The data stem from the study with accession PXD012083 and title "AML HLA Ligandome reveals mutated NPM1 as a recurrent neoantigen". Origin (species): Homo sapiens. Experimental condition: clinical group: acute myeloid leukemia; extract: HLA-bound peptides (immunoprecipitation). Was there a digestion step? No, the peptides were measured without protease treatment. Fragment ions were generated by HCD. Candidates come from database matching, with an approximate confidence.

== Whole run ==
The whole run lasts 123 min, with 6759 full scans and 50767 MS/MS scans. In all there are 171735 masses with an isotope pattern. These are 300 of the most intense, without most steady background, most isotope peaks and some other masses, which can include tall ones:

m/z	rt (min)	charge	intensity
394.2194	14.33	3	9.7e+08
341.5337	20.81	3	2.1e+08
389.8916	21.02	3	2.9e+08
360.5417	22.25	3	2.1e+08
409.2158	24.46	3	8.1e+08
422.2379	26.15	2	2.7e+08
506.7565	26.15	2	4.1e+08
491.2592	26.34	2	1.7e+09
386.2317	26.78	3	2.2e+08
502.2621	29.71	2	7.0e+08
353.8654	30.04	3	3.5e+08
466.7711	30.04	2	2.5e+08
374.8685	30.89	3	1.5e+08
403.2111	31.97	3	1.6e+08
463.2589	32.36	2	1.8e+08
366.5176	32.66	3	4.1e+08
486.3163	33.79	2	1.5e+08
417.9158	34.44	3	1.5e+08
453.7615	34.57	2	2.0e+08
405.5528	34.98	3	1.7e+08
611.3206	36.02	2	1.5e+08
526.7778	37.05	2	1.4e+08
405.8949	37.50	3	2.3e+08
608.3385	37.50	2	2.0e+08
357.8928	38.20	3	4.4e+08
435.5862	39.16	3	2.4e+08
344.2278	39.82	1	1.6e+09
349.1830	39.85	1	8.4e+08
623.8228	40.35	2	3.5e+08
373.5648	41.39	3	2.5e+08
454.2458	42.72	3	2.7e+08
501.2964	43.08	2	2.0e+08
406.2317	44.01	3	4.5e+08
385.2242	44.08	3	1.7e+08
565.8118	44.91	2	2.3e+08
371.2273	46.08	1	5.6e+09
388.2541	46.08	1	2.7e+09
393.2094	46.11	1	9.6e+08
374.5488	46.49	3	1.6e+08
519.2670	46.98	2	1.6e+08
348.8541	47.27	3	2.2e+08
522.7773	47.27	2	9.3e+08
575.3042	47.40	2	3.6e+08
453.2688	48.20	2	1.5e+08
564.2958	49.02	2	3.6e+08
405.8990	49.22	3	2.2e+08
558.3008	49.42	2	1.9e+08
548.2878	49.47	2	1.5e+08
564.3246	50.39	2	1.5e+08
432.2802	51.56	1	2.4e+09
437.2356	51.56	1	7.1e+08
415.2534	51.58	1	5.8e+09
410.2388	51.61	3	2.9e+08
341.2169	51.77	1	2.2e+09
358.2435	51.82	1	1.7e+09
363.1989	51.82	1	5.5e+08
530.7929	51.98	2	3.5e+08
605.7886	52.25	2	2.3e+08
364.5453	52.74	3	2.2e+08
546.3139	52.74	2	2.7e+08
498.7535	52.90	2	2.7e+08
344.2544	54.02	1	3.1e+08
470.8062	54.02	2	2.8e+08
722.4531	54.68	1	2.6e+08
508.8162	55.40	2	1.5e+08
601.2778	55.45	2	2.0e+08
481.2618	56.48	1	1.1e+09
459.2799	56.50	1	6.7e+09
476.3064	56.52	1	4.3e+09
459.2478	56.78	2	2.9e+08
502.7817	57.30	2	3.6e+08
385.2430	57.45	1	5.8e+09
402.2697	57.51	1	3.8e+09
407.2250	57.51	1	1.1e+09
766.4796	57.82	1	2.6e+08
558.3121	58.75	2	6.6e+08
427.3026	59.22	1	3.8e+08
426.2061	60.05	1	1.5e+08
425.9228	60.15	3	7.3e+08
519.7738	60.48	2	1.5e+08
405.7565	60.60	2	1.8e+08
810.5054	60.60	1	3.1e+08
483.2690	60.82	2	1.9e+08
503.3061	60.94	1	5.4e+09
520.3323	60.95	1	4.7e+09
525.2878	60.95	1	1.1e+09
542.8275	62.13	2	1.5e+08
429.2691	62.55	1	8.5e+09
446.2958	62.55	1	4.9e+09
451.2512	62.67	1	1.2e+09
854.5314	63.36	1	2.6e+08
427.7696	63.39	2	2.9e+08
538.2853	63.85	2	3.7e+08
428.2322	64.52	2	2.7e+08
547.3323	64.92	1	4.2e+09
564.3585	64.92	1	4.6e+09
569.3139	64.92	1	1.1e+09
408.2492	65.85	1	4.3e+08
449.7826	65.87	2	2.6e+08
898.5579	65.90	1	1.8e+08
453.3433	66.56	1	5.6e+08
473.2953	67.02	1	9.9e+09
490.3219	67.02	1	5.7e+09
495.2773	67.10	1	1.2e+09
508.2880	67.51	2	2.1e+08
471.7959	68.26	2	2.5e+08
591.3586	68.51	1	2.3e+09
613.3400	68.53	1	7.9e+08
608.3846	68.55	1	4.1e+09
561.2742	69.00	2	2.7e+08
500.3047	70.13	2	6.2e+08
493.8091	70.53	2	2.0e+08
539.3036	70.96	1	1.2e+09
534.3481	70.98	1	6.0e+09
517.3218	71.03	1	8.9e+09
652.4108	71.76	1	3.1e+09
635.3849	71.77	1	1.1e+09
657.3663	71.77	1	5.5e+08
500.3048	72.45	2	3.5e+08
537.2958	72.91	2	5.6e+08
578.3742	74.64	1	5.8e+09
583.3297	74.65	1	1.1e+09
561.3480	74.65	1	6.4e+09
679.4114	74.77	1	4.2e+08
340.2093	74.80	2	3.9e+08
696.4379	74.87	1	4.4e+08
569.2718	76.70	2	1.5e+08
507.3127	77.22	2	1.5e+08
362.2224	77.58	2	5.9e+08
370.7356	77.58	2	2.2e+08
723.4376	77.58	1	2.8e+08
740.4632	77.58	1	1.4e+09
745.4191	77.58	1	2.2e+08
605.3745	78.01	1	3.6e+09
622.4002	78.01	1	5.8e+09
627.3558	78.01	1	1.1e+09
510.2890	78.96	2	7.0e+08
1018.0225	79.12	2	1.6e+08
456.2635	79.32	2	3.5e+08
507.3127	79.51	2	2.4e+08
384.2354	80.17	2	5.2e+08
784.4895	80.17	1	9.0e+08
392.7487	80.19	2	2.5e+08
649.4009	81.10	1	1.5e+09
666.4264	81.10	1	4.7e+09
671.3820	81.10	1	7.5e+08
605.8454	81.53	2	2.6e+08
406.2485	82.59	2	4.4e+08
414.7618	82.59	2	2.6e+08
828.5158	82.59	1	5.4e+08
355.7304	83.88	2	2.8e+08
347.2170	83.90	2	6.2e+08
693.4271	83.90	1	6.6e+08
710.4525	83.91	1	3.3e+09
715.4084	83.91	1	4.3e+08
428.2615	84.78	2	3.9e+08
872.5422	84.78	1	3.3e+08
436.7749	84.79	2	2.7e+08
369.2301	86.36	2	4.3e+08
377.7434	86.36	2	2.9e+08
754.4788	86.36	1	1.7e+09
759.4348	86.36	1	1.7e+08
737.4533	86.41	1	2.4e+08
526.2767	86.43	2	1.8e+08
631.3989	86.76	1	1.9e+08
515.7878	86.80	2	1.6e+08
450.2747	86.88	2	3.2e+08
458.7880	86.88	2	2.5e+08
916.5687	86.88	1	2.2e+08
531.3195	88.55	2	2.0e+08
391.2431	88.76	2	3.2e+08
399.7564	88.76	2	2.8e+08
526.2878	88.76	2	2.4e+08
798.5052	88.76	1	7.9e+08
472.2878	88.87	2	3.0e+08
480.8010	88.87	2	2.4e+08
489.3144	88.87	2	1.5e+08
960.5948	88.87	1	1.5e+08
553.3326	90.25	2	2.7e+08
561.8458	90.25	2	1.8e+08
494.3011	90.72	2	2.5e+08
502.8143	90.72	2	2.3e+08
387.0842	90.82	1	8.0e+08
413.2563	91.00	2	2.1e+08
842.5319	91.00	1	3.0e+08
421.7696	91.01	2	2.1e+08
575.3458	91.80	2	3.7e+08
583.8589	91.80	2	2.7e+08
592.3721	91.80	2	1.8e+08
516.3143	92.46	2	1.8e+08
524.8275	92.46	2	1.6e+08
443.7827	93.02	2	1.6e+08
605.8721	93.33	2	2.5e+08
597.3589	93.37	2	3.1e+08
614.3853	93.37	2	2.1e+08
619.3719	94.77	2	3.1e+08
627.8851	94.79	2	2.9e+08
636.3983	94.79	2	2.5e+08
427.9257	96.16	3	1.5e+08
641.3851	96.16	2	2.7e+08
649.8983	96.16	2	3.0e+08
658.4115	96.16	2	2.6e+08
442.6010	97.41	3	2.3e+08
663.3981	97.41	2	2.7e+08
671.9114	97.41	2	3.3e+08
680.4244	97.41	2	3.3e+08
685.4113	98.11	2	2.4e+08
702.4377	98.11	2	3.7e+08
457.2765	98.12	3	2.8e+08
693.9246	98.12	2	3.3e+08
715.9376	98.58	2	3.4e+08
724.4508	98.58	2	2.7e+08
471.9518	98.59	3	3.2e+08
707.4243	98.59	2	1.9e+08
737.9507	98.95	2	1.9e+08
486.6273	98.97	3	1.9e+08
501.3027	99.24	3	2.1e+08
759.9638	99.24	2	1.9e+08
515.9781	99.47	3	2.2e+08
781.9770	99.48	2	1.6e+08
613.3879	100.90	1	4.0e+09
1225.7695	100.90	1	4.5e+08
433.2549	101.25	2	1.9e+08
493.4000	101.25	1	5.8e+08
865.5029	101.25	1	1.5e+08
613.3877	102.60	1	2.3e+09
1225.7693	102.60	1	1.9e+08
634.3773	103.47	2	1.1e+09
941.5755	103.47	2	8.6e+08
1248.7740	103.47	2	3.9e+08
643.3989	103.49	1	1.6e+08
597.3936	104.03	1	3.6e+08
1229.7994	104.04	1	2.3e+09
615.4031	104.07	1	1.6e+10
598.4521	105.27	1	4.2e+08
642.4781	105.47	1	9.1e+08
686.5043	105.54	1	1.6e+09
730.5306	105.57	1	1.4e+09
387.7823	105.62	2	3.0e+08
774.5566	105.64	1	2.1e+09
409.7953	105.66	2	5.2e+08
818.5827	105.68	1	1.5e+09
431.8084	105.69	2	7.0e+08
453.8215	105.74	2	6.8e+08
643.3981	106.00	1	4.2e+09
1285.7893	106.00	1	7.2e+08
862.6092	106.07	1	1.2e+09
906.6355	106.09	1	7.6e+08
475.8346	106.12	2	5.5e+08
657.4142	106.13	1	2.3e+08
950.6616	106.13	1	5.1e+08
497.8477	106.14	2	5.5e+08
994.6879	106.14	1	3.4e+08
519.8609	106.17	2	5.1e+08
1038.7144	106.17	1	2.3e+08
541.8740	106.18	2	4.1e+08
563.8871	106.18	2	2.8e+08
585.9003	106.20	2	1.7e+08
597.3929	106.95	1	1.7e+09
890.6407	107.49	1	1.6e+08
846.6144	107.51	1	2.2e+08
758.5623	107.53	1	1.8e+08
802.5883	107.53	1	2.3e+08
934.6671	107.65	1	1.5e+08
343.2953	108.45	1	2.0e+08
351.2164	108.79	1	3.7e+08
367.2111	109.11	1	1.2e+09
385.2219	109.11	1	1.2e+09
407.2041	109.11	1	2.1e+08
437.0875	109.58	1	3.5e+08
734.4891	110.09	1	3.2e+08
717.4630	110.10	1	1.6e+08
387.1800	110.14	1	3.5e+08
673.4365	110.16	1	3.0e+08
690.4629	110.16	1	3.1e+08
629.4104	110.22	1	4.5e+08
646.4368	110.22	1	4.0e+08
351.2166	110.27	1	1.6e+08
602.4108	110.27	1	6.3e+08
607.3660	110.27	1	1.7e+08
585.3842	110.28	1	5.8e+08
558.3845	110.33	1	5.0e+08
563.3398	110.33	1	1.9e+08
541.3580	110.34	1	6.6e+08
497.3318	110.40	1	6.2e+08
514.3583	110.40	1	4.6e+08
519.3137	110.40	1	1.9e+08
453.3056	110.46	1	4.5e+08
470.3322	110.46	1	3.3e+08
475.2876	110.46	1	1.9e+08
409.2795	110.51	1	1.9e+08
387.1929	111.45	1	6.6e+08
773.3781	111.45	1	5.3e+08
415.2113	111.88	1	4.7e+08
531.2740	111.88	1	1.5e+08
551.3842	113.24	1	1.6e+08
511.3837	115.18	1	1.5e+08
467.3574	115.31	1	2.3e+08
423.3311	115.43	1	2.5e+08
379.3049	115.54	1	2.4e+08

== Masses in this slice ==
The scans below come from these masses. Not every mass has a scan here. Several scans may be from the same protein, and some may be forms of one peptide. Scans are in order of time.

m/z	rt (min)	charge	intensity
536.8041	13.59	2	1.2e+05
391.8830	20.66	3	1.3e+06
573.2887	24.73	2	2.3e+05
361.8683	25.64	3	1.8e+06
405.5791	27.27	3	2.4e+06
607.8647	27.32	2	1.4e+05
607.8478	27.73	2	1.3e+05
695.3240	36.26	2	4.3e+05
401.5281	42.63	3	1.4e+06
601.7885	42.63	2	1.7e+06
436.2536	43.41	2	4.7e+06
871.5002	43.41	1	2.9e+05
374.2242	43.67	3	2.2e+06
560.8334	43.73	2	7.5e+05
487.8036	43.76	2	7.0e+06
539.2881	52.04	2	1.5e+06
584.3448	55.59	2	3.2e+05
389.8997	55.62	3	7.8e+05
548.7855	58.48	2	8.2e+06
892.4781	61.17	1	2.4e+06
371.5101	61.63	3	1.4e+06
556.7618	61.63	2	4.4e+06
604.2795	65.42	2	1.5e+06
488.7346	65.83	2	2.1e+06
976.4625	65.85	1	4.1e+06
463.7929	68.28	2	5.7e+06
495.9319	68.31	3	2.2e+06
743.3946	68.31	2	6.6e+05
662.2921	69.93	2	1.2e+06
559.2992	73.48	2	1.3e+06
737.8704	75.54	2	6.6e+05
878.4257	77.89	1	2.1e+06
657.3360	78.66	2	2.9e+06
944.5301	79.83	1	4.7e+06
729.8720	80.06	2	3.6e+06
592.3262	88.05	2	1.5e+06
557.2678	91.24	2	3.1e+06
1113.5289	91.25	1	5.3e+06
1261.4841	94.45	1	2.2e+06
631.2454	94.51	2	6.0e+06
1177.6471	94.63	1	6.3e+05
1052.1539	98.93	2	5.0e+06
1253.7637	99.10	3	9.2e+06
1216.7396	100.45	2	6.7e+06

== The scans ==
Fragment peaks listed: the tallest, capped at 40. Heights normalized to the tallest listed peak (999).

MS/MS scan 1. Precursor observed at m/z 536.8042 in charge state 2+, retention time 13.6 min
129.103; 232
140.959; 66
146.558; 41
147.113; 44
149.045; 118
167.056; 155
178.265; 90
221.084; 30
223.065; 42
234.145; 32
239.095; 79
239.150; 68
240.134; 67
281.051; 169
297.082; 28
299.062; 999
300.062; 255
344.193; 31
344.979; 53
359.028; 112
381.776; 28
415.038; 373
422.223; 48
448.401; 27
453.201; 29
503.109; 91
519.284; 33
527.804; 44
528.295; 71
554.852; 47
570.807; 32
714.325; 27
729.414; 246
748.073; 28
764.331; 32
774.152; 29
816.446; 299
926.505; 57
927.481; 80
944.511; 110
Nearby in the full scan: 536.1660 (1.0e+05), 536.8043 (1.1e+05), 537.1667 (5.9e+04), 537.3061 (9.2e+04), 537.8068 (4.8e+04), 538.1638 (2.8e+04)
Annotation: 147.113: y(1) +K, 234.145: y(2) +S, 422.223: y(4) +ST, 729.414: y(7) +PPI, 816.446: y(8) +S, 944.511: y(9) +Q, 344.193: b(3) +KQS, 129.103: y(1)-H2O, 927.481: y(9)-NH3, 239.150: b(2)-H2O, 240.134: b(2)-NH3, 528.295: precursor-NH3²⁺
Peptide matches:
#1 KQSPPISTSK [firm, 99%]

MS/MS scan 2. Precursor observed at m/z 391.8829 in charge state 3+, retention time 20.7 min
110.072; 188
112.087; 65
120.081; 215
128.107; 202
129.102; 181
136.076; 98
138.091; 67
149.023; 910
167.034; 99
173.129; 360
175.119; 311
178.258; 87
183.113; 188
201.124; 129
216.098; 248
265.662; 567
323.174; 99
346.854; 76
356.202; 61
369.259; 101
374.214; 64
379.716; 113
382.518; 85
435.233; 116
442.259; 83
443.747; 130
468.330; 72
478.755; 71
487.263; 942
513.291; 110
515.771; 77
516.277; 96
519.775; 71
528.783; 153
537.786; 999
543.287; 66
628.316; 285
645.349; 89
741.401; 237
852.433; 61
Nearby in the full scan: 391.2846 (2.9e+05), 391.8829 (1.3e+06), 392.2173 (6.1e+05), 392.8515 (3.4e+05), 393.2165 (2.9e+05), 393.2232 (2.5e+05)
Annotation: 175.119: y(1) +R, 265.662: y(4)²⁺ +AQR, 645.349: y(5) +D, 323.174: y(5)²⁺, 379.716: y(6)²⁺ +I, 443.747: y(7)²⁺ +Q, 487.263: y(8)²⁺ +S, 537.786: y(9)²⁺ +T, 201.124: b(2) +VT, 513.291: y(4)-NH3, 628.316: y(5)-NH3, 741.401: y(6)-NH3, 435.233: y(7)-NH3²⁺, 528.783: y(9)-H2O²⁺, 183.113: b(2)-H2O, 173.129: a(2), 216.098: internal-SQ, 356.202: internal-AQR, 112.087: immonium R-NH3
Peptide matches:
#1 VTSQIDAQRR [firm, 99%]

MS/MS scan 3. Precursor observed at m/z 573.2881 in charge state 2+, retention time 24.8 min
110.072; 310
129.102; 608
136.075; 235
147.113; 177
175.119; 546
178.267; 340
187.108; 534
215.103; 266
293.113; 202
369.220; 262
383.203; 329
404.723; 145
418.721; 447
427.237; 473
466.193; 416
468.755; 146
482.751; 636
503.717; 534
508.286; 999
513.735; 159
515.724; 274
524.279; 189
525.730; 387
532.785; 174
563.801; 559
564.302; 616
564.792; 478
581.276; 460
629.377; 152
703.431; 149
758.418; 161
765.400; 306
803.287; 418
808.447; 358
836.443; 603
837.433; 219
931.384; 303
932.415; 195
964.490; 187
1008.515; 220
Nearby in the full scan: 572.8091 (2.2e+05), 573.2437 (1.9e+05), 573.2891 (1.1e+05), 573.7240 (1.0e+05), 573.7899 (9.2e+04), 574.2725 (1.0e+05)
Annotation: 1008.515: y(8), 765.400: b(6), 383.203: b(6)²⁺, 836.443: b(7) +A, 418.721: b(7)²⁺, 964.490: b(8) +Q, 482.751: b(8)²⁺, 293.113: y(2)-NH3, 110.072: immonium H, 136.075: immonium Y
Peptide matches:
#1 HLRETQAQY [firm, 98%]

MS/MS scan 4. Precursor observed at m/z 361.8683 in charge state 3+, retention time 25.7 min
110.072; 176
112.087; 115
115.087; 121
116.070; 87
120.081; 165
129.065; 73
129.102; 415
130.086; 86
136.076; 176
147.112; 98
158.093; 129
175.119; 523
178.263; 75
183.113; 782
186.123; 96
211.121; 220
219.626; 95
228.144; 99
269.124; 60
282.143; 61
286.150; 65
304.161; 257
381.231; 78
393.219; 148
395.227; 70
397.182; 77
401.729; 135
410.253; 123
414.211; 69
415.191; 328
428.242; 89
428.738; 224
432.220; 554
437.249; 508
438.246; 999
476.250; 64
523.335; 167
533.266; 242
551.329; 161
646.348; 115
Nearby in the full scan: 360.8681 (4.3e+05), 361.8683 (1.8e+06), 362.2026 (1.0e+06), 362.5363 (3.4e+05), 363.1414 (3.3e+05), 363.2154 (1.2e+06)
Annotation: 175.119: y(1) +R, 533.266: y(4) +QET, 646.348: y(5) +L, 401.729: y(6)²⁺ +R, 282.143: b(3) +PPS, 438.246: b(4) +R, 219.626: b(4)²⁺, 551.329: b(5) +L, 158.093: y(1)-NH3, 393.219: y(6)-NH3²⁺, 410.253: a(4), 523.335: a(5), 112.087: immonium R-NH3
Peptide matches:
#1 PPSRLQETR [fair, 75%]

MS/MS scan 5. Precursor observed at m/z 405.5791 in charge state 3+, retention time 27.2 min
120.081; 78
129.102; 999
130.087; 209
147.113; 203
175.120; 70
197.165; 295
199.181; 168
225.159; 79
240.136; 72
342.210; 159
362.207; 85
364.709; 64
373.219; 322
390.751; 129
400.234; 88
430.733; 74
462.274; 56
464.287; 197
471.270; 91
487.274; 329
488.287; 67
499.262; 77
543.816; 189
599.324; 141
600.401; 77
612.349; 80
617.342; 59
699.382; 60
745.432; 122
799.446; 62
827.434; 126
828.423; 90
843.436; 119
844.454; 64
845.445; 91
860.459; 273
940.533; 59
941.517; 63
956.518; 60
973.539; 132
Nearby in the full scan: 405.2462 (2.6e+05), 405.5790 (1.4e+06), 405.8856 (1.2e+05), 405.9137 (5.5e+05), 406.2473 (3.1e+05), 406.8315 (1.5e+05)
Annotation: 147.113: y(1) +K, 362.207: y(3) +SQ, 745.432: y(6) +NRI, 373.219: y(6)²⁺, 860.459: y(7) +D, 430.733: y(7)²⁺, 973.539: y(8) +L, 487.274: y(8)²⁺, 543.816: y(9)²⁺ +I, 129.102: y(1)-H2O, 130.087: y(1)-NH3, 364.709: y(6)-NH3²⁺, 843.436: y(7)-NH3, 956.518: y(8)-NH3, 225.159: b(2)-NH3, 462.274: b(8)-NH3²⁺, 471.270: internal-NRIS, 499.262: internal-LDNR
Peptide matches:
#1 KILDNRISQK [firm, 99%]

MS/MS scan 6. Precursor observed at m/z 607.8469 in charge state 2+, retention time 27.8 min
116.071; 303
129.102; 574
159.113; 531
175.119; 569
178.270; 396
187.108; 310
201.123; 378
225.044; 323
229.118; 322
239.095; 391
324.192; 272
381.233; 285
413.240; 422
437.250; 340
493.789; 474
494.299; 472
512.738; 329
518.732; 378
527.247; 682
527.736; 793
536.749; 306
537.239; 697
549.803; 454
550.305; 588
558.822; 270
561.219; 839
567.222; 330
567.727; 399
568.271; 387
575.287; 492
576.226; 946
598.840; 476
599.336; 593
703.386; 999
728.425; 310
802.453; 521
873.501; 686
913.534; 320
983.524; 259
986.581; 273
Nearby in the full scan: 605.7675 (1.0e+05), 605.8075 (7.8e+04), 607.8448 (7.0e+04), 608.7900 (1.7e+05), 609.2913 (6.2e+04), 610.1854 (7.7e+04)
Annotation: 175.119: y(1) +R, 575.287: y(5), 703.386: y(6) +K, 802.453: y(7) +V, 873.501: y(8) +A, 437.250: y(8)²⁺, 986.581: y(9) +I, 493.789: y(9)²⁺, 229.118: b(2) +EV, 413.240: b(4) +IA, 324.192: b(3)-H2O, 494.299: b(5)-H2O, 201.123: a(2), 598.840: precursor-H2O²⁺, 599.336: precursor-NH3²⁺
Peptide matches:
#1 EVIAVKSAQNR [firm, 99%]

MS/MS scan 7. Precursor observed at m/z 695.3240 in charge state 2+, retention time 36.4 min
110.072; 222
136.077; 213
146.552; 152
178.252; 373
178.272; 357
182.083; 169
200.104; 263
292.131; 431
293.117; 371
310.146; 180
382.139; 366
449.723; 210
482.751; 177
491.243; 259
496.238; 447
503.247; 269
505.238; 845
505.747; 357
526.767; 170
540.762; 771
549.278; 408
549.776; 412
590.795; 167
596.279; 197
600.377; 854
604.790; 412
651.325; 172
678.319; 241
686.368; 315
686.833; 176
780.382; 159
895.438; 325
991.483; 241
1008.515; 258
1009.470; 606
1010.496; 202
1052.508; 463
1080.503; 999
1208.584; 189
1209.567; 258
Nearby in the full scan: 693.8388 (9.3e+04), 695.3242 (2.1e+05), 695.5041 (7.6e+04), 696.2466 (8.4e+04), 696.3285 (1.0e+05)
Against scan 3, this peptide measures about 244.07 Da heavier. Recurring here: scan 3's y(8). Moved by the same mass, divided by the ion's charge: that scan's b(6) to 1009.470 (b(8) here), b(6)²⁺ to 505.238 (b(8)²⁺ here), b(7) to 1080.503 (b(9) here), b(7)²⁺ to 540.762 (b(9)²⁺ here), b(8) to 1208.584 (b(10) here).
Annotation: 182.083: y(1) +Y, 310.146: y(2) +Q, 895.438: y(7), 1008.515: y(8) +L, 382.139: b(3) +DEH, 651.325: b(5) +LR, 780.382: b(6) +E, 1009.470: b(8) +TQ, 505.238: b(8)²⁺, 1080.503: b(9) +A, 540.762: b(9)²⁺, 1208.584: b(10) +Q, 604.790: b(10)²⁺, 292.131: y(2)-H2O, 293.117: y(2)-NH3, 991.483: y(8)-NH3, 496.238: b(8)-H2O²⁺, 596.279: b(10)-NH3²⁺, 200.104: internal-QA, 110.072: immonium H, 136.077: immonium Y
Peptide matches:
#1 DEHLRETQAQY [firm, 99%]

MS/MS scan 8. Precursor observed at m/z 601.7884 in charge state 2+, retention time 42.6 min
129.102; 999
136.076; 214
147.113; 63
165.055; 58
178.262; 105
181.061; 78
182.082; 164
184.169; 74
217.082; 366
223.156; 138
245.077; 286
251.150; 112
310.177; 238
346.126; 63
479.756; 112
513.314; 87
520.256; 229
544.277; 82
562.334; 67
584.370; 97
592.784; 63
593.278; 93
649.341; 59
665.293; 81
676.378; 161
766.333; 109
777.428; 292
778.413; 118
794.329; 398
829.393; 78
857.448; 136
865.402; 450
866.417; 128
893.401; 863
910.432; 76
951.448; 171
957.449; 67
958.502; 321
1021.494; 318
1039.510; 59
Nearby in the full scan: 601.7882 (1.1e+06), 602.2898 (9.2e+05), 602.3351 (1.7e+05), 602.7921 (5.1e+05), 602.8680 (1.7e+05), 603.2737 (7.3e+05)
Annotation: 182.082: y(1) +Y, 310.177: y(2) +K, 857.448: y(6), 958.502: y(7) +T, 479.756: y(7)²⁺, 544.277: y(8)²⁺ +E, 245.077: b(2) +DE, 346.126: b(3) +T, 665.293: b(5) +YR, 794.329: b(6) +E, 893.401: b(7) +V, 1021.494: b(8) +K, 676.378: y(5)-H2O, 217.082: a(2), 766.333: a(6), 865.402: a(7), 592.784: precursor-H2O²⁺, 593.278: precursor-NH3²⁺, 513.314: internal-REVK, 136.076: immonium Y
Peptide matches:
#1 DETYREVKY [firm, 99%]

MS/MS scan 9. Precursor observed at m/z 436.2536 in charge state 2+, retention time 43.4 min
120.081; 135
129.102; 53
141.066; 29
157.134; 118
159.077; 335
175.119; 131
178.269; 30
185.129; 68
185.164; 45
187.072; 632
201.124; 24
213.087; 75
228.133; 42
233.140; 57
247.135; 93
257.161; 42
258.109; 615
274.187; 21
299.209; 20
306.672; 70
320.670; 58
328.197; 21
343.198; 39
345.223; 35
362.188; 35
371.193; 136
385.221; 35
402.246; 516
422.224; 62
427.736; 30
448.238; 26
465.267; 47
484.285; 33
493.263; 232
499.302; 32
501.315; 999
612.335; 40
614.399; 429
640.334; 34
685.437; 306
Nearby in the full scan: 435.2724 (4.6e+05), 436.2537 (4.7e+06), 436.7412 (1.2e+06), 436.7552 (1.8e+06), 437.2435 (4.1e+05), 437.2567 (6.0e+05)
Annotation: 175.119: y(1) +R, 274.187: y(2) +V, 345.223: y(3) +A, 402.246: y(4) +G, 501.315: y(5) +V, 614.399: y(6) +I, 685.437: y(7) +A, 187.072: b(2) +DA, 258.109: b(3) +A, 371.193: b(4) +I, 257.161: y(2)-NH3, 328.197: y(3)-NH3, 385.221: y(4)-NH3, 484.285: y(5)-NH3, 159.077: a(2), 343.198: a(4), 427.736: precursor-NH3²⁺, 157.134: internal-AI-CO, 185.129: internal-AI, 228.133: internal-VGA
Peptide matches:
#1 DAAIVGAVR [firm, 99%]

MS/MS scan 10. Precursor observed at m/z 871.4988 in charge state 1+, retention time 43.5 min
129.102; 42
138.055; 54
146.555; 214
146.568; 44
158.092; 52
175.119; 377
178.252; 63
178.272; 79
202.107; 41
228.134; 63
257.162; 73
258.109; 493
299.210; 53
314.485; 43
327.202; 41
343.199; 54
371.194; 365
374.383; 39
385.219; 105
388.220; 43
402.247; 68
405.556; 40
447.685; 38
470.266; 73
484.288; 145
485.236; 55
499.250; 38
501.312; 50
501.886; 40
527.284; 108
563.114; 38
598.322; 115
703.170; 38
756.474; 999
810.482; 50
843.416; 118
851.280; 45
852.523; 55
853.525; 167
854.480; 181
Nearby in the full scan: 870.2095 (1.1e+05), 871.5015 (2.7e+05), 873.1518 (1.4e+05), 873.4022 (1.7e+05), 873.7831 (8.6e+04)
The same neutral mass as scan 9, at another charge and at about the same time. Shared peaks include that scan's b(3), b(4), y(1), y(4) and y(5).
Annotation: 175.119: y(1) +R, 402.247: y(4) +GAV, 501.312: y(5) +V, 756.474: y(8) +AAI, 258.109: b(3) +DAA, 371.194: b(4) +I, 470.266: b(5) +V, 527.284: b(6) +G, 598.322: b(7) +A, 385.219: y(4)-NH3, 484.288: y(5)-NH3, 343.199: a(4), 854.480: precursor-NH3, 228.134: internal-VGA, 327.202: internal-VGAV
Peptide matches:
#1 DAAIVGAVR [firm, 99%]

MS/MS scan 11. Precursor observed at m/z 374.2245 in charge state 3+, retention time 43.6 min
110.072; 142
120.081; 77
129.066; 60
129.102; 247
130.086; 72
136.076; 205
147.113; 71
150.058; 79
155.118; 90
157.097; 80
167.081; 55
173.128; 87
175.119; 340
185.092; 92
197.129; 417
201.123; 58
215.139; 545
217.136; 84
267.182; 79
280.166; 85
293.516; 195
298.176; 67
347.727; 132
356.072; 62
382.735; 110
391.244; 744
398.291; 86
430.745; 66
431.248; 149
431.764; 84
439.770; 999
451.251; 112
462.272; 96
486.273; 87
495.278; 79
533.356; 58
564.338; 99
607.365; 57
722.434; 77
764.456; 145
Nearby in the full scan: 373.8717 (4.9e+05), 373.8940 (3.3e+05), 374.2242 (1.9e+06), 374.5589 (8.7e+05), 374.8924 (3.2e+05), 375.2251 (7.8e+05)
Annotation: 175.119: y(1) +R, 347.727: y(5)²⁺, 391.244: y(6)²⁺ +S, 439.770: y(7)²⁺ +P, 293.516: y(7)³⁺, 451.251: y(3)-NH3, 564.338: y(4)-NH3, 764.456: y(6)-NH3, 382.735: y(6)-NH3²⁺, 431.248: y(7)-NH3²⁺, 215.139: a(2), 157.097: internal-PS-CO, 167.081: internal-PS-H2O, 173.128: internal-SL-CO, 185.092: internal-PS, 201.123: internal-SL, 280.166: internal-LPS-H2O, 298.176: internal-LPS, 110.072: immonium H
Peptide matches:
#1 ELPSLIHRR [firm, 99%]

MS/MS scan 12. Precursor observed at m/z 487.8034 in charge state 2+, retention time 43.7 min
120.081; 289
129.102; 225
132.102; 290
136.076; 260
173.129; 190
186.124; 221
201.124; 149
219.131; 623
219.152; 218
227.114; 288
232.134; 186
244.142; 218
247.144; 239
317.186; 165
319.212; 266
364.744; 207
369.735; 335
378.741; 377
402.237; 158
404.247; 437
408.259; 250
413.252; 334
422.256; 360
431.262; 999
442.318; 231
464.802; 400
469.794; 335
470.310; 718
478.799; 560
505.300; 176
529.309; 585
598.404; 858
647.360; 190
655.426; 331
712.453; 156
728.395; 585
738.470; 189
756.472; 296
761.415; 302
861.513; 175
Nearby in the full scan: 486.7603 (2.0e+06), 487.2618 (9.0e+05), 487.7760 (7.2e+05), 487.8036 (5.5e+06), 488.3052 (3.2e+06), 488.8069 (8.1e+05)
Annotation: 132.102: y(1) +L, 219.131: y(2) +S, 505.300: y(5) +KGT, 244.142: b(2) +SR, 470.310: b(4) +LL, 598.404: b(5) +K, 655.426: b(6) +G, 756.472: b(7) +T, 378.741: b(7)²⁺, 422.256: b(8)²⁺ +S, 201.124: y(2)-H2O, 227.114: b(2)-NH3, 319.212: b(6)-H2O²⁺, 738.470: b(7)-H2O, 369.735: b(7)-H2O²⁺, 413.252: b(8)-H2O²⁺, 442.318: a(4), 478.799: precursor-H2O²⁺, 186.124: internal-KG
Peptide matches:
#1 SRLLKGTSL [firm, 99%]

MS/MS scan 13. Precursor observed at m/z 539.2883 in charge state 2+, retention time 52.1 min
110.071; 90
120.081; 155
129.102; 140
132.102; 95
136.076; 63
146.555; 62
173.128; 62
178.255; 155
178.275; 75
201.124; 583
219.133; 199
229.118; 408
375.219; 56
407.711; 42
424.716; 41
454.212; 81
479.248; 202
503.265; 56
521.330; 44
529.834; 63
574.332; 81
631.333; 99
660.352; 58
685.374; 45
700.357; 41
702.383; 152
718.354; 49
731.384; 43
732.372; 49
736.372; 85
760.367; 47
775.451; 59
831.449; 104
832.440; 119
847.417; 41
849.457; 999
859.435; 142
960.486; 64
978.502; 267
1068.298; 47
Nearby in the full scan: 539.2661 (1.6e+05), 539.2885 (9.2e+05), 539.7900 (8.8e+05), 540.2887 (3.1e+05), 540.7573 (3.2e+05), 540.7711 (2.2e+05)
Annotation: 132.102: y(1) +L, 219.133: y(2) +S, 574.332: y(5) +RAQ, 702.383: y(6) +Q, 849.457: y(7) +F, 978.502: y(8) +E, 229.118: b(2) +VE, 660.352: b(5) +FQR, 731.384: b(6) +A, 859.435: b(7) +Q, 831.449: y(7)-H2O, 832.440: y(7)-NH3, 960.486: y(8)-H2O, 201.124: a(2), 120.081: immonium F
Peptide matches:
#1 VEFQRAQSL [firm, 99%]

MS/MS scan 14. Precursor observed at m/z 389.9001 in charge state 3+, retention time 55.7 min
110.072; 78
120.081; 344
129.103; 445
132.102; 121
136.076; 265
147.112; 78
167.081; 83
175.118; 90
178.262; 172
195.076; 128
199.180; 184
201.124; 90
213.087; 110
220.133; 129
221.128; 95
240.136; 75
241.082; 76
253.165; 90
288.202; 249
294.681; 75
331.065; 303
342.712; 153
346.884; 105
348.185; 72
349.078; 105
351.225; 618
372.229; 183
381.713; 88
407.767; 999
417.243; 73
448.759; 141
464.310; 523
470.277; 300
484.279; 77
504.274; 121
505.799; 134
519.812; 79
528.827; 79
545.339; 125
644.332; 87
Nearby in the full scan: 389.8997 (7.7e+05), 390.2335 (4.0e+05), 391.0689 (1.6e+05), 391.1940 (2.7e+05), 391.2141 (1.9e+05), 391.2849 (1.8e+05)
Annotation: 132.102: y(1) +L, 288.202: y(2) +R, 417.243: y(3) +E, 545.339: y(4) +K, 351.225: y(5)²⁺ +R, 407.767: y(6)²⁺ +L, 464.310: y(7)²⁺ +L, 528.827: y(8)²⁺ +E, 241.082: b(2) +(-17.03)-QE, 342.712: y(5)-NH3²⁺, 213.087: a(2)
Peptide matches:
#1 (-17.03)-QELLRKERL [firm, 99%]

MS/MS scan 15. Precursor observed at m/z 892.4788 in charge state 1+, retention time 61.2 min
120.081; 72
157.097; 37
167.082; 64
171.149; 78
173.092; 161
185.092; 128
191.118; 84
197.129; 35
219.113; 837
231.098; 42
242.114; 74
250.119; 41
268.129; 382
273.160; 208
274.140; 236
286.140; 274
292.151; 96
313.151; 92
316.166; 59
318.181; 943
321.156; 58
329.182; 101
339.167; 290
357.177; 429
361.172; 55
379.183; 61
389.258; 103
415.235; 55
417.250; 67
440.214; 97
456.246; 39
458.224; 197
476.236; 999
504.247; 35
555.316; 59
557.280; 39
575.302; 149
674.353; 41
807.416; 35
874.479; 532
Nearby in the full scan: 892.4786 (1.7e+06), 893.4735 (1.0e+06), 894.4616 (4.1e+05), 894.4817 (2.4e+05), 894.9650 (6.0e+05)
Annotation: 292.151: y(3) +TAT, 379.183: y(4) +S, 476.236: y(5) +P, 575.302: y(6) +V, 219.113: b(2) +FA, 318.181: b(3) +V, 417.250: b(4) +V, 173.092: y(2)-H2O, 274.140: y(3)-H2O, 361.172: y(4)-H2O, 458.224: y(5)-H2O, 191.118: a(2), 389.258: a(4), 157.097: internal-PS-CO, 167.082: internal-PS-H2O, 185.092: internal-PS, 197.129: internal-VP, 268.129: internal-PST-H2O, 286.140: internal-PST, 357.177: internal-PSTA, 120.081: immonium F
Peptide matches:
#1 FAVVPSTAT [firm, 99%]

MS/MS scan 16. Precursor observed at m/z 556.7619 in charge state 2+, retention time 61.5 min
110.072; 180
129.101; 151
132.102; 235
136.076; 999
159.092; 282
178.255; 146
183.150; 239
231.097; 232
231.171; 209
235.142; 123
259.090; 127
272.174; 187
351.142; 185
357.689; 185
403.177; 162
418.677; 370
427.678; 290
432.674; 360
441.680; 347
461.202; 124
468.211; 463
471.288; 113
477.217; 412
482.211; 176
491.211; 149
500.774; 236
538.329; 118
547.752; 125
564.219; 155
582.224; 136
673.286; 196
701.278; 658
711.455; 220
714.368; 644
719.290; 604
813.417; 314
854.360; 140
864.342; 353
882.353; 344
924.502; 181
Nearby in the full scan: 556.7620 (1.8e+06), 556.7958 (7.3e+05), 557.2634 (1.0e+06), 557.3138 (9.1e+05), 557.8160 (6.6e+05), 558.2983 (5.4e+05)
Annotation: 132.102: y(1) +L, 231.171: y(2) +V, 259.090: b(2) +EE, 582.224: b(4) +WH, 719.290: b(5) +H, 882.353: b(6) +Y, 441.680: b(6)²⁺, 491.211: b(7)²⁺ +V, 564.219: b(4)-H2O, 701.278: b(5)-H2O, 351.142: b(5)-H2O²⁺, 864.342: b(6)-H2O, 432.674: b(6)-H2O²⁺, 482.211: b(7)-H2O²⁺, 231.097: a(2), 854.360: a(6), 547.752: precursor-H2O²⁺, 461.202: internal-WHH, 110.072: immonium H, 136.076: immonium Y, 159.092: immonium W
Peptide matches:
#1 EEWHHYVL [firm, 99%]

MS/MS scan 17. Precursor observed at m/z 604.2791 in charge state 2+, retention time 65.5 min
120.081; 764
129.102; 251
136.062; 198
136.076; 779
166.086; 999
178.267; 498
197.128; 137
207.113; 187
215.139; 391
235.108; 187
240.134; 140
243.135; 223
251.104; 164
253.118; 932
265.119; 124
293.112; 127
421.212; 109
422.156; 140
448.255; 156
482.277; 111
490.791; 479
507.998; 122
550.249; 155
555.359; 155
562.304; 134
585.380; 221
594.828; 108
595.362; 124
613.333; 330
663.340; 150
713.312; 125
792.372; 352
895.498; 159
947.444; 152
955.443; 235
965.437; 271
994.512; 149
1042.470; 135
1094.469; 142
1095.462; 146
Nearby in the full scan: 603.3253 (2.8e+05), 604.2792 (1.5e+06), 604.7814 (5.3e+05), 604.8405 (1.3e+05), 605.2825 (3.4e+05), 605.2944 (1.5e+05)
Annotation: 166.086: y(1) +F, 253.118: y(2) +S, 965.437: y(7), 1094.469: y(8) +E, 243.135: b(2) +IE, 663.340: b(5) +KEY, 792.372: b(6) +E, 955.443: b(7) +Y, 1042.470: b(8) +S, 235.108: y(2)-H2O, 215.139: a(2), 251.104: internal-YS, 265.119: internal-EY-CO, 293.112: internal-EY, 421.212: internal-KEY, 422.156: internal-EYE, 550.249: internal-EKEY, 120.081: immonium F, 136.076: immonium Y
Peptide matches:
#1 IEKEYEYSF [firm, 99%]

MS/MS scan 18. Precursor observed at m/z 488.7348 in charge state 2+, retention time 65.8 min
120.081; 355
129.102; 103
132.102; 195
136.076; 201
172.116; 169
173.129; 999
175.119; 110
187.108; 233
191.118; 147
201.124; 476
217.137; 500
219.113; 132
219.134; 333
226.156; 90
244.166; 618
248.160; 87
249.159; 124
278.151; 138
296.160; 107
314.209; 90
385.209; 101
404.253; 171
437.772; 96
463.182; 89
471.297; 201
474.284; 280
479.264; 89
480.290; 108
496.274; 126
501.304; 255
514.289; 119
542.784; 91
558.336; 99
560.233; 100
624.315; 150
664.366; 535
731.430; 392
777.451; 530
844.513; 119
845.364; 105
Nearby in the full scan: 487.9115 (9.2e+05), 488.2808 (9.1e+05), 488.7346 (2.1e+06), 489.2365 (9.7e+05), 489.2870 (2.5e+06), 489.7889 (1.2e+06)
Annotation: 132.102: y(1) +L, 219.134: y(2) +S, 514.289: y(5) +PPT, 219.113: b(2) +FA, 463.182: b(4) +ED, 560.233: b(5) +P, 845.364: b(8) +PTS, 201.124: y(2)-H2O, 496.274: y(5)-H2O, 191.118: a(2), 278.151: internal-PPT-H2O, 296.160: internal-PPT, 120.081: immonium F
Peptide matches:
#1 FAEDPPTSL [firm, 99%]

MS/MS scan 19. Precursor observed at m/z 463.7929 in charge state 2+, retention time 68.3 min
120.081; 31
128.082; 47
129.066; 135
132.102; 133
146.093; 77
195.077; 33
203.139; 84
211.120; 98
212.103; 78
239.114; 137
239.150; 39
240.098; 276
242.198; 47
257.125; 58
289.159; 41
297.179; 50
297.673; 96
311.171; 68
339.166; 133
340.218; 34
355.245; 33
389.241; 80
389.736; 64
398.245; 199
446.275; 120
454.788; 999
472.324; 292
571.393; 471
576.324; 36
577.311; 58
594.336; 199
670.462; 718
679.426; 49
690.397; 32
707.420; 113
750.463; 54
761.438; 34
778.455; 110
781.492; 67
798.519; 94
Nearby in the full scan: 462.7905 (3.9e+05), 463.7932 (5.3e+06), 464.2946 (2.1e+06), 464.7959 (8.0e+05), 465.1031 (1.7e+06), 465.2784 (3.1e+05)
Annotation: 132.102: y(1) +L, 203.139: y(2) +A, 472.324: y(4) +RI, 571.393: y(5) +V, 670.462: y(6) +V, 798.519: y(7) +Q, 257.125: b(2) +QQ, 398.245: b(7)²⁺, 781.492: y(7)-NH3, 239.114: b(2)-H2O, 240.098: b(2)-NH3, 339.166: b(3)-NH3, 594.336: b(5)-NH3, 297.179: b(5)-H2O²⁺, 297.673: b(5)-NH3²⁺, 707.420: b(6)-NH3, 778.455: b(7)-NH3, 389.241: b(7)-H2O²⁺, 389.736: b(7)-NH3²⁺, 454.788: precursor-H2O²⁺, 355.245: internal-VVR
Peptide matches:
#1 QQVVRIAL [firm, 99%]

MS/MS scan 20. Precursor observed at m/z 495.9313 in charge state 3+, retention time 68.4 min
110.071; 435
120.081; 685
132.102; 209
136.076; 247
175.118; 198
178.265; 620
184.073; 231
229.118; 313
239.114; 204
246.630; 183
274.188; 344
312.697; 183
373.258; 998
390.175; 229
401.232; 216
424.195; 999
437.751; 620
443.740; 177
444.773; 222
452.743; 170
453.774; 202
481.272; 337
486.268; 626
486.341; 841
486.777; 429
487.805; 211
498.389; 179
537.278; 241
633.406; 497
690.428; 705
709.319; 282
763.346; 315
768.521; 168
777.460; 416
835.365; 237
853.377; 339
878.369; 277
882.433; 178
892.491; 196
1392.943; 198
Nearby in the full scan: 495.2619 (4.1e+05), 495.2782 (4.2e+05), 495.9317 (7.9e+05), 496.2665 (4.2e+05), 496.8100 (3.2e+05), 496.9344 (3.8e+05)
Annotation: 175.118: y(1) +R, 274.188: y(2) +V, 373.258: y(3) +V, 486.341: y(4) +L, 633.406: y(5) +F, 690.428: y(6) +G, 777.460: y(7) +S, 892.491: y(8) +D, 239.114: b(2) +HT, 424.195: b(4) +AN, 537.278: b(5) +L, 709.319: b(7) +GD, 853.377: b(9) +SG, 437.751: y(8)-H2O²⁺, 390.175: b(8)-NH3²⁺, 835.365: b(9)-H2O, 110.071: immonium H, 120.081: immonium F
Peptide matches:
#1 HTANLGDSGFLVVR [firm, 99%]

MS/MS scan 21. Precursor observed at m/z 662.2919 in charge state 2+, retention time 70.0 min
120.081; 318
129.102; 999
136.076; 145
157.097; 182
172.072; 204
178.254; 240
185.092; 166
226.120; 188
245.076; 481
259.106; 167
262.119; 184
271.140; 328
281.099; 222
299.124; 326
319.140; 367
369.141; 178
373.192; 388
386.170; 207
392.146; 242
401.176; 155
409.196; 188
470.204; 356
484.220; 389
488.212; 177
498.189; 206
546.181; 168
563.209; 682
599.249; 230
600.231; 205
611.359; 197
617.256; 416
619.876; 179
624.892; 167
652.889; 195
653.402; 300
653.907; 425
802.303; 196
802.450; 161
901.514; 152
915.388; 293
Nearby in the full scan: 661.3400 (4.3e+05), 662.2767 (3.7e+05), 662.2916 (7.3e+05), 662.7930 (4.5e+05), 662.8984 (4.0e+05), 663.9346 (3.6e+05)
Annotation: 281.099: y(2) +MM, 409.196: y(3) +K, 185.092: b(2) +PS, 600.231: b(6), 802.303: b(8) +MA, 915.388: b(9) +L, 157.097: a(2)
Peptide matches:
#1 PSDQGDMALKMM [good, 90%]

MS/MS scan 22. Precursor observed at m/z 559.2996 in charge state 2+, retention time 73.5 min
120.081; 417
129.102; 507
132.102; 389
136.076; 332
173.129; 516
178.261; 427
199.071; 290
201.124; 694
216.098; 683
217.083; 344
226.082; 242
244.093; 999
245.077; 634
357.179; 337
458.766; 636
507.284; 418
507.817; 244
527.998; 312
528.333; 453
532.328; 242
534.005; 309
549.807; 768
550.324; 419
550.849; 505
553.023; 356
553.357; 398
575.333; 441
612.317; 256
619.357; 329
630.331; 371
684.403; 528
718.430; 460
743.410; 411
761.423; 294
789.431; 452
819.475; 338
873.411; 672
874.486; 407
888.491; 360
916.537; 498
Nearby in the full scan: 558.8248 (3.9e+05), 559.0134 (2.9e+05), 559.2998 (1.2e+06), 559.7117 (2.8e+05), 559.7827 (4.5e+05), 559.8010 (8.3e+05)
Annotation: 132.102: y(1) +L, 761.423: y(6), 244.093: b(2) +NE, 357.179: b(3) +L, 873.411: b(7), 743.410: y(6)-H2O, 226.082: b(2)-H2O, 216.098: a(2)
Peptide matches:
#1 NELEQKMLL [firm, 99%]

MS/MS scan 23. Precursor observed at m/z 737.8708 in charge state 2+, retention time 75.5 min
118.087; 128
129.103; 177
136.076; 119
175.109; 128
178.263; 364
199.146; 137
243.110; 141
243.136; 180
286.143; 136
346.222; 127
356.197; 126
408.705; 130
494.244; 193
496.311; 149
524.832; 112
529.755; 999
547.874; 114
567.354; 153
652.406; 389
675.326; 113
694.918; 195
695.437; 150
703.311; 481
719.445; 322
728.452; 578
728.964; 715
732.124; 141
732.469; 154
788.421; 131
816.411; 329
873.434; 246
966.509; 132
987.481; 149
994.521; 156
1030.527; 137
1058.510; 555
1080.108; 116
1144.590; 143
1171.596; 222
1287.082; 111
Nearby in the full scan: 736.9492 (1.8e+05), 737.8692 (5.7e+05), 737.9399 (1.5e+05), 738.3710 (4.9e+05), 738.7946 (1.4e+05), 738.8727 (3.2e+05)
Annotation: 118.087: y(1) +V, 175.109: y(2) +G, 703.311: b(6), 816.411: b(7) +L, 408.705: b(7)²⁺, 873.434: b(8) +G, 987.481: b(9) +N, 494.244: b(9)²⁺, 1058.510: b(10) +A, 529.755: b(10)²⁺, 1171.596: b(11) +L, 286.143: y(3)-H2O, 675.326: a(6), 243.110: internal-GNA, 356.197: internal-LGNA
Peptide matches:
#1 RM(+15.99)ENGVLGNALEGV [firm, 98%]

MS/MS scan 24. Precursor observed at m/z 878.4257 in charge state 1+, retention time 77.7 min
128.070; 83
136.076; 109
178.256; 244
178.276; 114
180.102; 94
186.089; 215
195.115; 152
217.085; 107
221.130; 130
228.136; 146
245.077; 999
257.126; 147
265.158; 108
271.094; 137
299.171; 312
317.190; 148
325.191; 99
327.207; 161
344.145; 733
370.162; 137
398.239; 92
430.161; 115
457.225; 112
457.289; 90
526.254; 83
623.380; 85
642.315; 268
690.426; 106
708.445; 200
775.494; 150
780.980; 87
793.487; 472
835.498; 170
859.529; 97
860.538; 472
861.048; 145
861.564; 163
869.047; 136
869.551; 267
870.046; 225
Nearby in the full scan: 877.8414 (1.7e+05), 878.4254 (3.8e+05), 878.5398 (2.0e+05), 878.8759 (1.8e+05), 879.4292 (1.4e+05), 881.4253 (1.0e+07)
Annotation: 245.077: b(2) +DE, 344.145: b(3) +V, 457.225: b(4) +L, 642.315: b(6) +NA, 217.085: a(2), 257.126: internal-NAA, 299.171: internal-LNA, 398.239: internal-VLNA
Peptide matches:
#1 DEVLNAAF [good, 90%]

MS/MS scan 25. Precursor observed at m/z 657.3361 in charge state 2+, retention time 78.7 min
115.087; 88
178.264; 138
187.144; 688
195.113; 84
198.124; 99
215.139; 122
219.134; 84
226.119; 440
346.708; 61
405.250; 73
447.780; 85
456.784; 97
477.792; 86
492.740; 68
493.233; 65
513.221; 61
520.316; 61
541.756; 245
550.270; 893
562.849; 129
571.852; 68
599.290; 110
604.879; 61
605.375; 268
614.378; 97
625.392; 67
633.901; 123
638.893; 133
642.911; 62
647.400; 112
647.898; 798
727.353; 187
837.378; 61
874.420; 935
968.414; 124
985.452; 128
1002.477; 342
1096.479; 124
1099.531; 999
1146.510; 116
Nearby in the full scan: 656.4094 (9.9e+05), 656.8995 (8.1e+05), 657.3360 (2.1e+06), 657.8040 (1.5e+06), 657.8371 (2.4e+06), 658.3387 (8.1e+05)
Annotation: 599.290: y(4), 727.353: y(5) +Q, 874.420: y(6) +F, 1002.477: y(7) +Q, 1099.531: y(8) +P, 550.270: y(8)²⁺, 215.139: b(2) +TI, 985.452: y(7)-NH3, 493.233: y(7)-NH3²⁺, 541.756: y(8)-NH3²⁺, 187.144: a(2), 198.124: internal-PQ-CO, 226.119: internal-PQ
Peptide matches:
#1 TIPQFQNFYR [firm, 99%]
Looks chimeric with: APYMRSMMQSL/2 at m/z 657.80, with 219.134: y(2), 837.378: b(7), 968.414: b(8), 1096.479: b(9), 1146.510: y(9)

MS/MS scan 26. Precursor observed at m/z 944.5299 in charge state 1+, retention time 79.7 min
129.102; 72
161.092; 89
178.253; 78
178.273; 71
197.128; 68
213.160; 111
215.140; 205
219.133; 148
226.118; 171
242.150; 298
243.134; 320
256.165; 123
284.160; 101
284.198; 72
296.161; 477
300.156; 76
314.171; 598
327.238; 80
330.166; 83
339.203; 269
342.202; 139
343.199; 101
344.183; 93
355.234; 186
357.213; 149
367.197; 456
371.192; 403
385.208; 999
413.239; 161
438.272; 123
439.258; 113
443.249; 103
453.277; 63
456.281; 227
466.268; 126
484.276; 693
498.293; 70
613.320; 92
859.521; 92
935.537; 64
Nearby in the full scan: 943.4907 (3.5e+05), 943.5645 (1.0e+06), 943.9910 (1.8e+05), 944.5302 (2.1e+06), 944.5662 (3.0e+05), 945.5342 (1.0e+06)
Annotation: 219.133: y(2) +TV, 243.134: b(2) +EI, 314.171: b(3) +A, 385.208: b(4) +A, 484.276: b(5) +V, 330.166: y(3)-H2O, 443.249: y(4)-H2O, 367.197: b(4)-H2O, 466.268: b(5)-H2O, 215.140: a(2), 357.213: a(4), 456.281: a(5), 213.160: internal-VI, 242.150: internal-AAV, 256.165: internal-IAA, 284.198: internal-AVI, 342.202: internal-VIE, 344.183: internal-IET, 355.234: internal-IAAV, 413.239: internal-AVIE
Peptide matches:
#1 EIAAVIETV [good, 95%]

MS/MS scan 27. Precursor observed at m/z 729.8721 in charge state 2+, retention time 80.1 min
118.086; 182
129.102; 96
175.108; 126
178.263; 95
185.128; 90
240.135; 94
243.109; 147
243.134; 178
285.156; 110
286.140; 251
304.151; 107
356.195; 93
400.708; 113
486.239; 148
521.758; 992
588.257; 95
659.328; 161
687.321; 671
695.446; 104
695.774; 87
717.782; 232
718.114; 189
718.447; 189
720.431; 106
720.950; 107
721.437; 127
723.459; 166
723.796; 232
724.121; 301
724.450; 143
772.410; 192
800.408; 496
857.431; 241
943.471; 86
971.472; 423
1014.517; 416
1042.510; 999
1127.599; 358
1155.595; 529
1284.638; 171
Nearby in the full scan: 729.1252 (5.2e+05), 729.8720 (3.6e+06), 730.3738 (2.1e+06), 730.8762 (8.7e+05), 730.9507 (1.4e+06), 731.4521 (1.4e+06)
Against scan 23, the neutral mass is about 16.00 Da lighter. The peaks in common include that scan's y(1) and y(2). Moved by the same mass, divided by the ion's charge: scan 23's b(6) to 687.321, b(7) to 800.408, b(7)²⁺ to 400.708, b(8) to 857.431, b(9) to 971.472.
Annotation: 118.086: y(1) +V, 175.108: y(2) +G, 304.151: y(3) +E, 588.257: b(5), 687.321: b(6) +V, 800.408: b(7) +L, 400.708: b(7)²⁺, 857.431: b(8) +G, 971.472: b(9) +N, 486.239: b(9)²⁺, 1042.510: b(10) +A, 521.758: b(10)²⁺, 1155.595: b(11) +L, 1284.638: b(12) +E, 286.140: y(3)-H2O, 659.328: a(6), 772.410: a(7), 1014.517: a(10), 1127.599: a(11), 185.128: internal-AL, 243.109: internal-GNA, 243.134: internal-LE, 285.156: internal-LGN, 356.195: internal-LGNA
Peptide matches:
#1 RMENGVLGNALEGV [firm, 99%]

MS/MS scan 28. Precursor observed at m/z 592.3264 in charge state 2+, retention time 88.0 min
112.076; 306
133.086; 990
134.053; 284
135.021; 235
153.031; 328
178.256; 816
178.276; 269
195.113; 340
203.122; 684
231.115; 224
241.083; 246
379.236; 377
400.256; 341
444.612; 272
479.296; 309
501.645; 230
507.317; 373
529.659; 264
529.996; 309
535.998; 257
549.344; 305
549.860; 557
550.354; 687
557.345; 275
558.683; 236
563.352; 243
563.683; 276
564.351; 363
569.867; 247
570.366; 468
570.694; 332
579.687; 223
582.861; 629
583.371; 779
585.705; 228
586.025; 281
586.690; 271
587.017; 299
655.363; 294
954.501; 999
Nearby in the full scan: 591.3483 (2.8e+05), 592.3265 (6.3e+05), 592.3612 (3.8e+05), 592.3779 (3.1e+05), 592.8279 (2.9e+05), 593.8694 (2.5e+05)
Annotation: nothing assigned
Peptide matches: unassigned

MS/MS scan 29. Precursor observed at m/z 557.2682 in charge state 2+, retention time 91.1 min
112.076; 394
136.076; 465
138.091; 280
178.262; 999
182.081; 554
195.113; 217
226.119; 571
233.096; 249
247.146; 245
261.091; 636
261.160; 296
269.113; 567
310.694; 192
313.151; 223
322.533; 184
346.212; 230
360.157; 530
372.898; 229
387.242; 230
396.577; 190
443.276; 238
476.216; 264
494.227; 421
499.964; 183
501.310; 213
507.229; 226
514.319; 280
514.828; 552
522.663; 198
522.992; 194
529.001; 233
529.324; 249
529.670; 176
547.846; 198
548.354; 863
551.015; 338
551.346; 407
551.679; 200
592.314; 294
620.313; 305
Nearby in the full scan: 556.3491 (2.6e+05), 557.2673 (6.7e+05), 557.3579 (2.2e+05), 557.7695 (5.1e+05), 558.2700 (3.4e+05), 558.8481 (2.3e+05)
Annotation: 182.081: y(1) +Y, 269.113: y(2) +S, 494.227: y(4) +PQ, 261.091: b(2) +ME, 360.157: b(3) +V, 507.229: b(4) +F, 620.313: b(5) +L, 476.216: y(4)-H2O, 233.096: a(2), 592.314: a(5), 313.151: internal-PQS, 136.076: immonium Y
Peptide matches:
#1 MEVFLPQSY [firm, 99%]

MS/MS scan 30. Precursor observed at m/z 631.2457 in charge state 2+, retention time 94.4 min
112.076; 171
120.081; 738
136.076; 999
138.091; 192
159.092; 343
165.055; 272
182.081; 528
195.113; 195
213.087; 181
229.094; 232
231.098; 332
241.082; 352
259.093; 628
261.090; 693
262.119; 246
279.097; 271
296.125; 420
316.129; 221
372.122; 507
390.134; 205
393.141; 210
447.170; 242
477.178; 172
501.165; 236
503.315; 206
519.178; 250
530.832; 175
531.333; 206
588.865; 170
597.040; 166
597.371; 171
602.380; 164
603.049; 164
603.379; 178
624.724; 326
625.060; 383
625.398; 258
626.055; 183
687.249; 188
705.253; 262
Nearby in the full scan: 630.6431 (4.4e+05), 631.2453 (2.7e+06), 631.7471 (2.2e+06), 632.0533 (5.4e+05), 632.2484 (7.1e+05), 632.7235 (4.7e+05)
Annotation: 182.081: y(1) +Y, 296.125: y(2) +N, 259.093: b(2) +EE, 390.134: b(3) +M, 519.178: b(4) +E, 705.253: b(5) +W, 279.097: y(2)-NH3, 393.141: y(3)-NH3, 241.082: b(2)-H2O, 372.122: b(3)-H2O, 501.165: b(4)-H2O, 687.249: b(5)-H2O, 231.098: a(2), 229.094: internal-NN, 261.090: internal-EM, 262.119: internal-FN, 316.129: internal-EW, 447.170: internal-MEW, 120.081: immonium F, 136.076: immonium Y, 159.092: immonium W
Peptide matches:
#1 EEMEWFNNY [firm, 99%]

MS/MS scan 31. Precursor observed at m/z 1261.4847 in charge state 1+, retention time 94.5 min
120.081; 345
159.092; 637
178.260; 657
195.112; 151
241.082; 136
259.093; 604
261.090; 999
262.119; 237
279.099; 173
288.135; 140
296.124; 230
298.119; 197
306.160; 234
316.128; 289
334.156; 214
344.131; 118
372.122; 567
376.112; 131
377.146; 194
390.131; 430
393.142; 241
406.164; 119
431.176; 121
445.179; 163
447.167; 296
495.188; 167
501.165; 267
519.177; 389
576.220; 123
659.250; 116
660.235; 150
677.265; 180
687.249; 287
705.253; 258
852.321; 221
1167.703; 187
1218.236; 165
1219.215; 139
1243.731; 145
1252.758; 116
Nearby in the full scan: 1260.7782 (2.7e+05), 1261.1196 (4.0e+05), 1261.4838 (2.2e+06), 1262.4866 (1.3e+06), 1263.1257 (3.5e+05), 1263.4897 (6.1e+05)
The same neutral mass as scan 30, at another charge and at about the same time. The peaks in common include scan 30's b(2), b(3), b(4), b(5) and y(2).
Annotation: 296.124: y(2) +NY, 259.093: b(2) +EE, 390.131: b(3) +M, 519.177: b(4) +E, 705.253: b(5) +W, 852.321: b(6) +F, 501.165: b(4)-H2O, 687.249: b(5)-H2O, 447.167: internal-MEW, 120.081: immonium F, 159.092: immonium W
Peptide matches:
#1 EEMEWFNNY [firm, 99%]

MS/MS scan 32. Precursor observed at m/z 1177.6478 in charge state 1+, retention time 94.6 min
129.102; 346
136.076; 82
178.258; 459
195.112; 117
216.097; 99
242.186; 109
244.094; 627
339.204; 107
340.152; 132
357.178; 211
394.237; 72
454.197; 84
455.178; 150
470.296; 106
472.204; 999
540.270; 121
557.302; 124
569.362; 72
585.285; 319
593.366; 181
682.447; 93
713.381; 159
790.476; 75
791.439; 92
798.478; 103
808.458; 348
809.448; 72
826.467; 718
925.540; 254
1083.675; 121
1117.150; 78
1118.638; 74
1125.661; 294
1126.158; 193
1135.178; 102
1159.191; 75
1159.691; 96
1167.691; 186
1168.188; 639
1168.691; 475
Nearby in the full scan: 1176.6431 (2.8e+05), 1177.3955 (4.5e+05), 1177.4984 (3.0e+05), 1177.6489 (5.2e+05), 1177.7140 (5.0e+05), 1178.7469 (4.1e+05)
Annotation: 593.366: y(5), 244.094: b(2) +NE, 357.178: b(3) +L, 472.204: b(4) +D, 585.285: b(5) +L, 713.381: b(6) +K, 826.467: b(7) +L, 925.540: b(8) +V, 808.458: b(7)-H2O, 809.448: b(7)-NH3, 216.097: a(2), 798.478: a(7), 242.186: internal-LK, 470.296: internal-LDLK
Peptide matches:
#1 NELDLKLVSF [firm, 99%]

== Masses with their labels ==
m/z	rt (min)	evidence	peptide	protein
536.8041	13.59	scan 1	KQSPPISTSK	TTK
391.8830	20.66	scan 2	VTSQIDAQRR	ALYREF
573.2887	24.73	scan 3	HLRETQAQY	PPP1R9B
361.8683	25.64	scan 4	PPSRLQETR (uncertain)	PPP1R9B, if the peptide is right
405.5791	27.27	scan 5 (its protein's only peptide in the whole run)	KILDNRISQK	MPI (rests on one peptide)
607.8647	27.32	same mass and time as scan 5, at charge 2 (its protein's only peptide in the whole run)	KILDNRISQK	MPI (rests on one peptide)
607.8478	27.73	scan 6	EVIAVKSAQNR	DCAF17
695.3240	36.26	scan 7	DEHLRETQAQY	PPP1R9B
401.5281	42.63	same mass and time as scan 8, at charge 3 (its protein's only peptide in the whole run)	DETYREVKY	UNC93B1 (rests on one peptide)
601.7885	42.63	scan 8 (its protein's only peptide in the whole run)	DETYREVKY	UNC93B1 (rests on one peptide)
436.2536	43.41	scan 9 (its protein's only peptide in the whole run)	DAAIVGAVR	SLC2A6 (rests on one peptide)
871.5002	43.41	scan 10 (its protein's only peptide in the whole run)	DAAIVGAVR	SLC2A6 (rests on one peptide)
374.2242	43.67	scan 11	ELPSLIHRR	ERCC4
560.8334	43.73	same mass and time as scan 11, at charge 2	ELPSLIHRR	ERCC4
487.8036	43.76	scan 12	SRLLKGTSL	LONP2
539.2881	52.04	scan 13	VEFQRAQSL	PSMD11
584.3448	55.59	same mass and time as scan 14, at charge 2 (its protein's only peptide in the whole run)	(-17.03)-QELLRKERL	GALT (rests on one peptide)
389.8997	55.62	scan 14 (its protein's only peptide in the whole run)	(-17.03)-QELLRKERL	GALT (rests on one peptide)
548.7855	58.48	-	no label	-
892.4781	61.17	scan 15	FAVVPSTAT	CLSTN1
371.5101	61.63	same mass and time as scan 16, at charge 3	EEWHHYVL	CLSTN1
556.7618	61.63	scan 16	EEWHHYVL	CLSTN1
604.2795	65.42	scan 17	IEKEYEYSF	MVB12B
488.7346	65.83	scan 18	FAEDPPTSL	IRAK3
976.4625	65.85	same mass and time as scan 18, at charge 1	FAEDPPTSL	IRAK3
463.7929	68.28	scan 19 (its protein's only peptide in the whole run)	QQVVRIAL	TPRG1L (rests on one peptide)
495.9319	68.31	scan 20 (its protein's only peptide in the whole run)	HTANLGDSGFLVVR	PPTC7 (rests on one peptide)
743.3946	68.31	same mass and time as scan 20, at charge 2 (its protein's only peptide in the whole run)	HTANLGDSGFLVVR	PPTC7 (rests on one peptide)
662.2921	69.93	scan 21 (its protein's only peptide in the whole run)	PSDQGDMALKMM	SCPEP1 (rests on one peptide)
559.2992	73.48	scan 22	NELEQKMLL	PSMD14
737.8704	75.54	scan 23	RM(+15.99)ENGVLGNALEGV	NASP
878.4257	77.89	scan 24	DEVLNAAF	LONP2
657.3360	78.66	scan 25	TIPQFQNFYR	COMMD6
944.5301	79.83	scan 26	EIAAVIETV	COMMD6
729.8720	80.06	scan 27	RMENGVLGNALEGV	NASP
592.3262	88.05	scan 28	no label	-
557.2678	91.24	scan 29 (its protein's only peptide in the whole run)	MEVFLPQSY	CEP120 (rests on one peptide)
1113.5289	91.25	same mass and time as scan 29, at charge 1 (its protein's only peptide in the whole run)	MEVFLPQSY	CEP120 (rests on one peptide)
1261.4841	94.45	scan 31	EEMEWFNNY	GINS1
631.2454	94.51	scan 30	EEMEWFNNY	GINS1
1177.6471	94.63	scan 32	NELDLKLVSF	GOSR1
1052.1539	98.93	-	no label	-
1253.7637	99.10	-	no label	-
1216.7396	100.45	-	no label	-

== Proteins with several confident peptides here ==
- Scans 3 and 7: 2 peptides of Neurabin-2 (PPP1R9B, Q96SB3). These scans cover residues 738-748 of its 817 residues. Scan 4 may belong here too.
- Scans 12 and 24: 2 peptides of Lon protease homolog 2, peroxisomal (LONP2, Q86WA8). These scans cover residues 44-52 and 828-835 of its 852 residues.
- Scans 15 and 16: 2 peptides of Calsyntenin-1 (CLSTN1, O94985). These scans cover residues 456-463 and 853-861 of its 981 residues.
- Scans 25 and 26: 2 peptides of COMM domain-containing protein 6 (COMMD6, Q7Z4G1). These scans cover residues 64-73 and 77-85 of its 85 residues.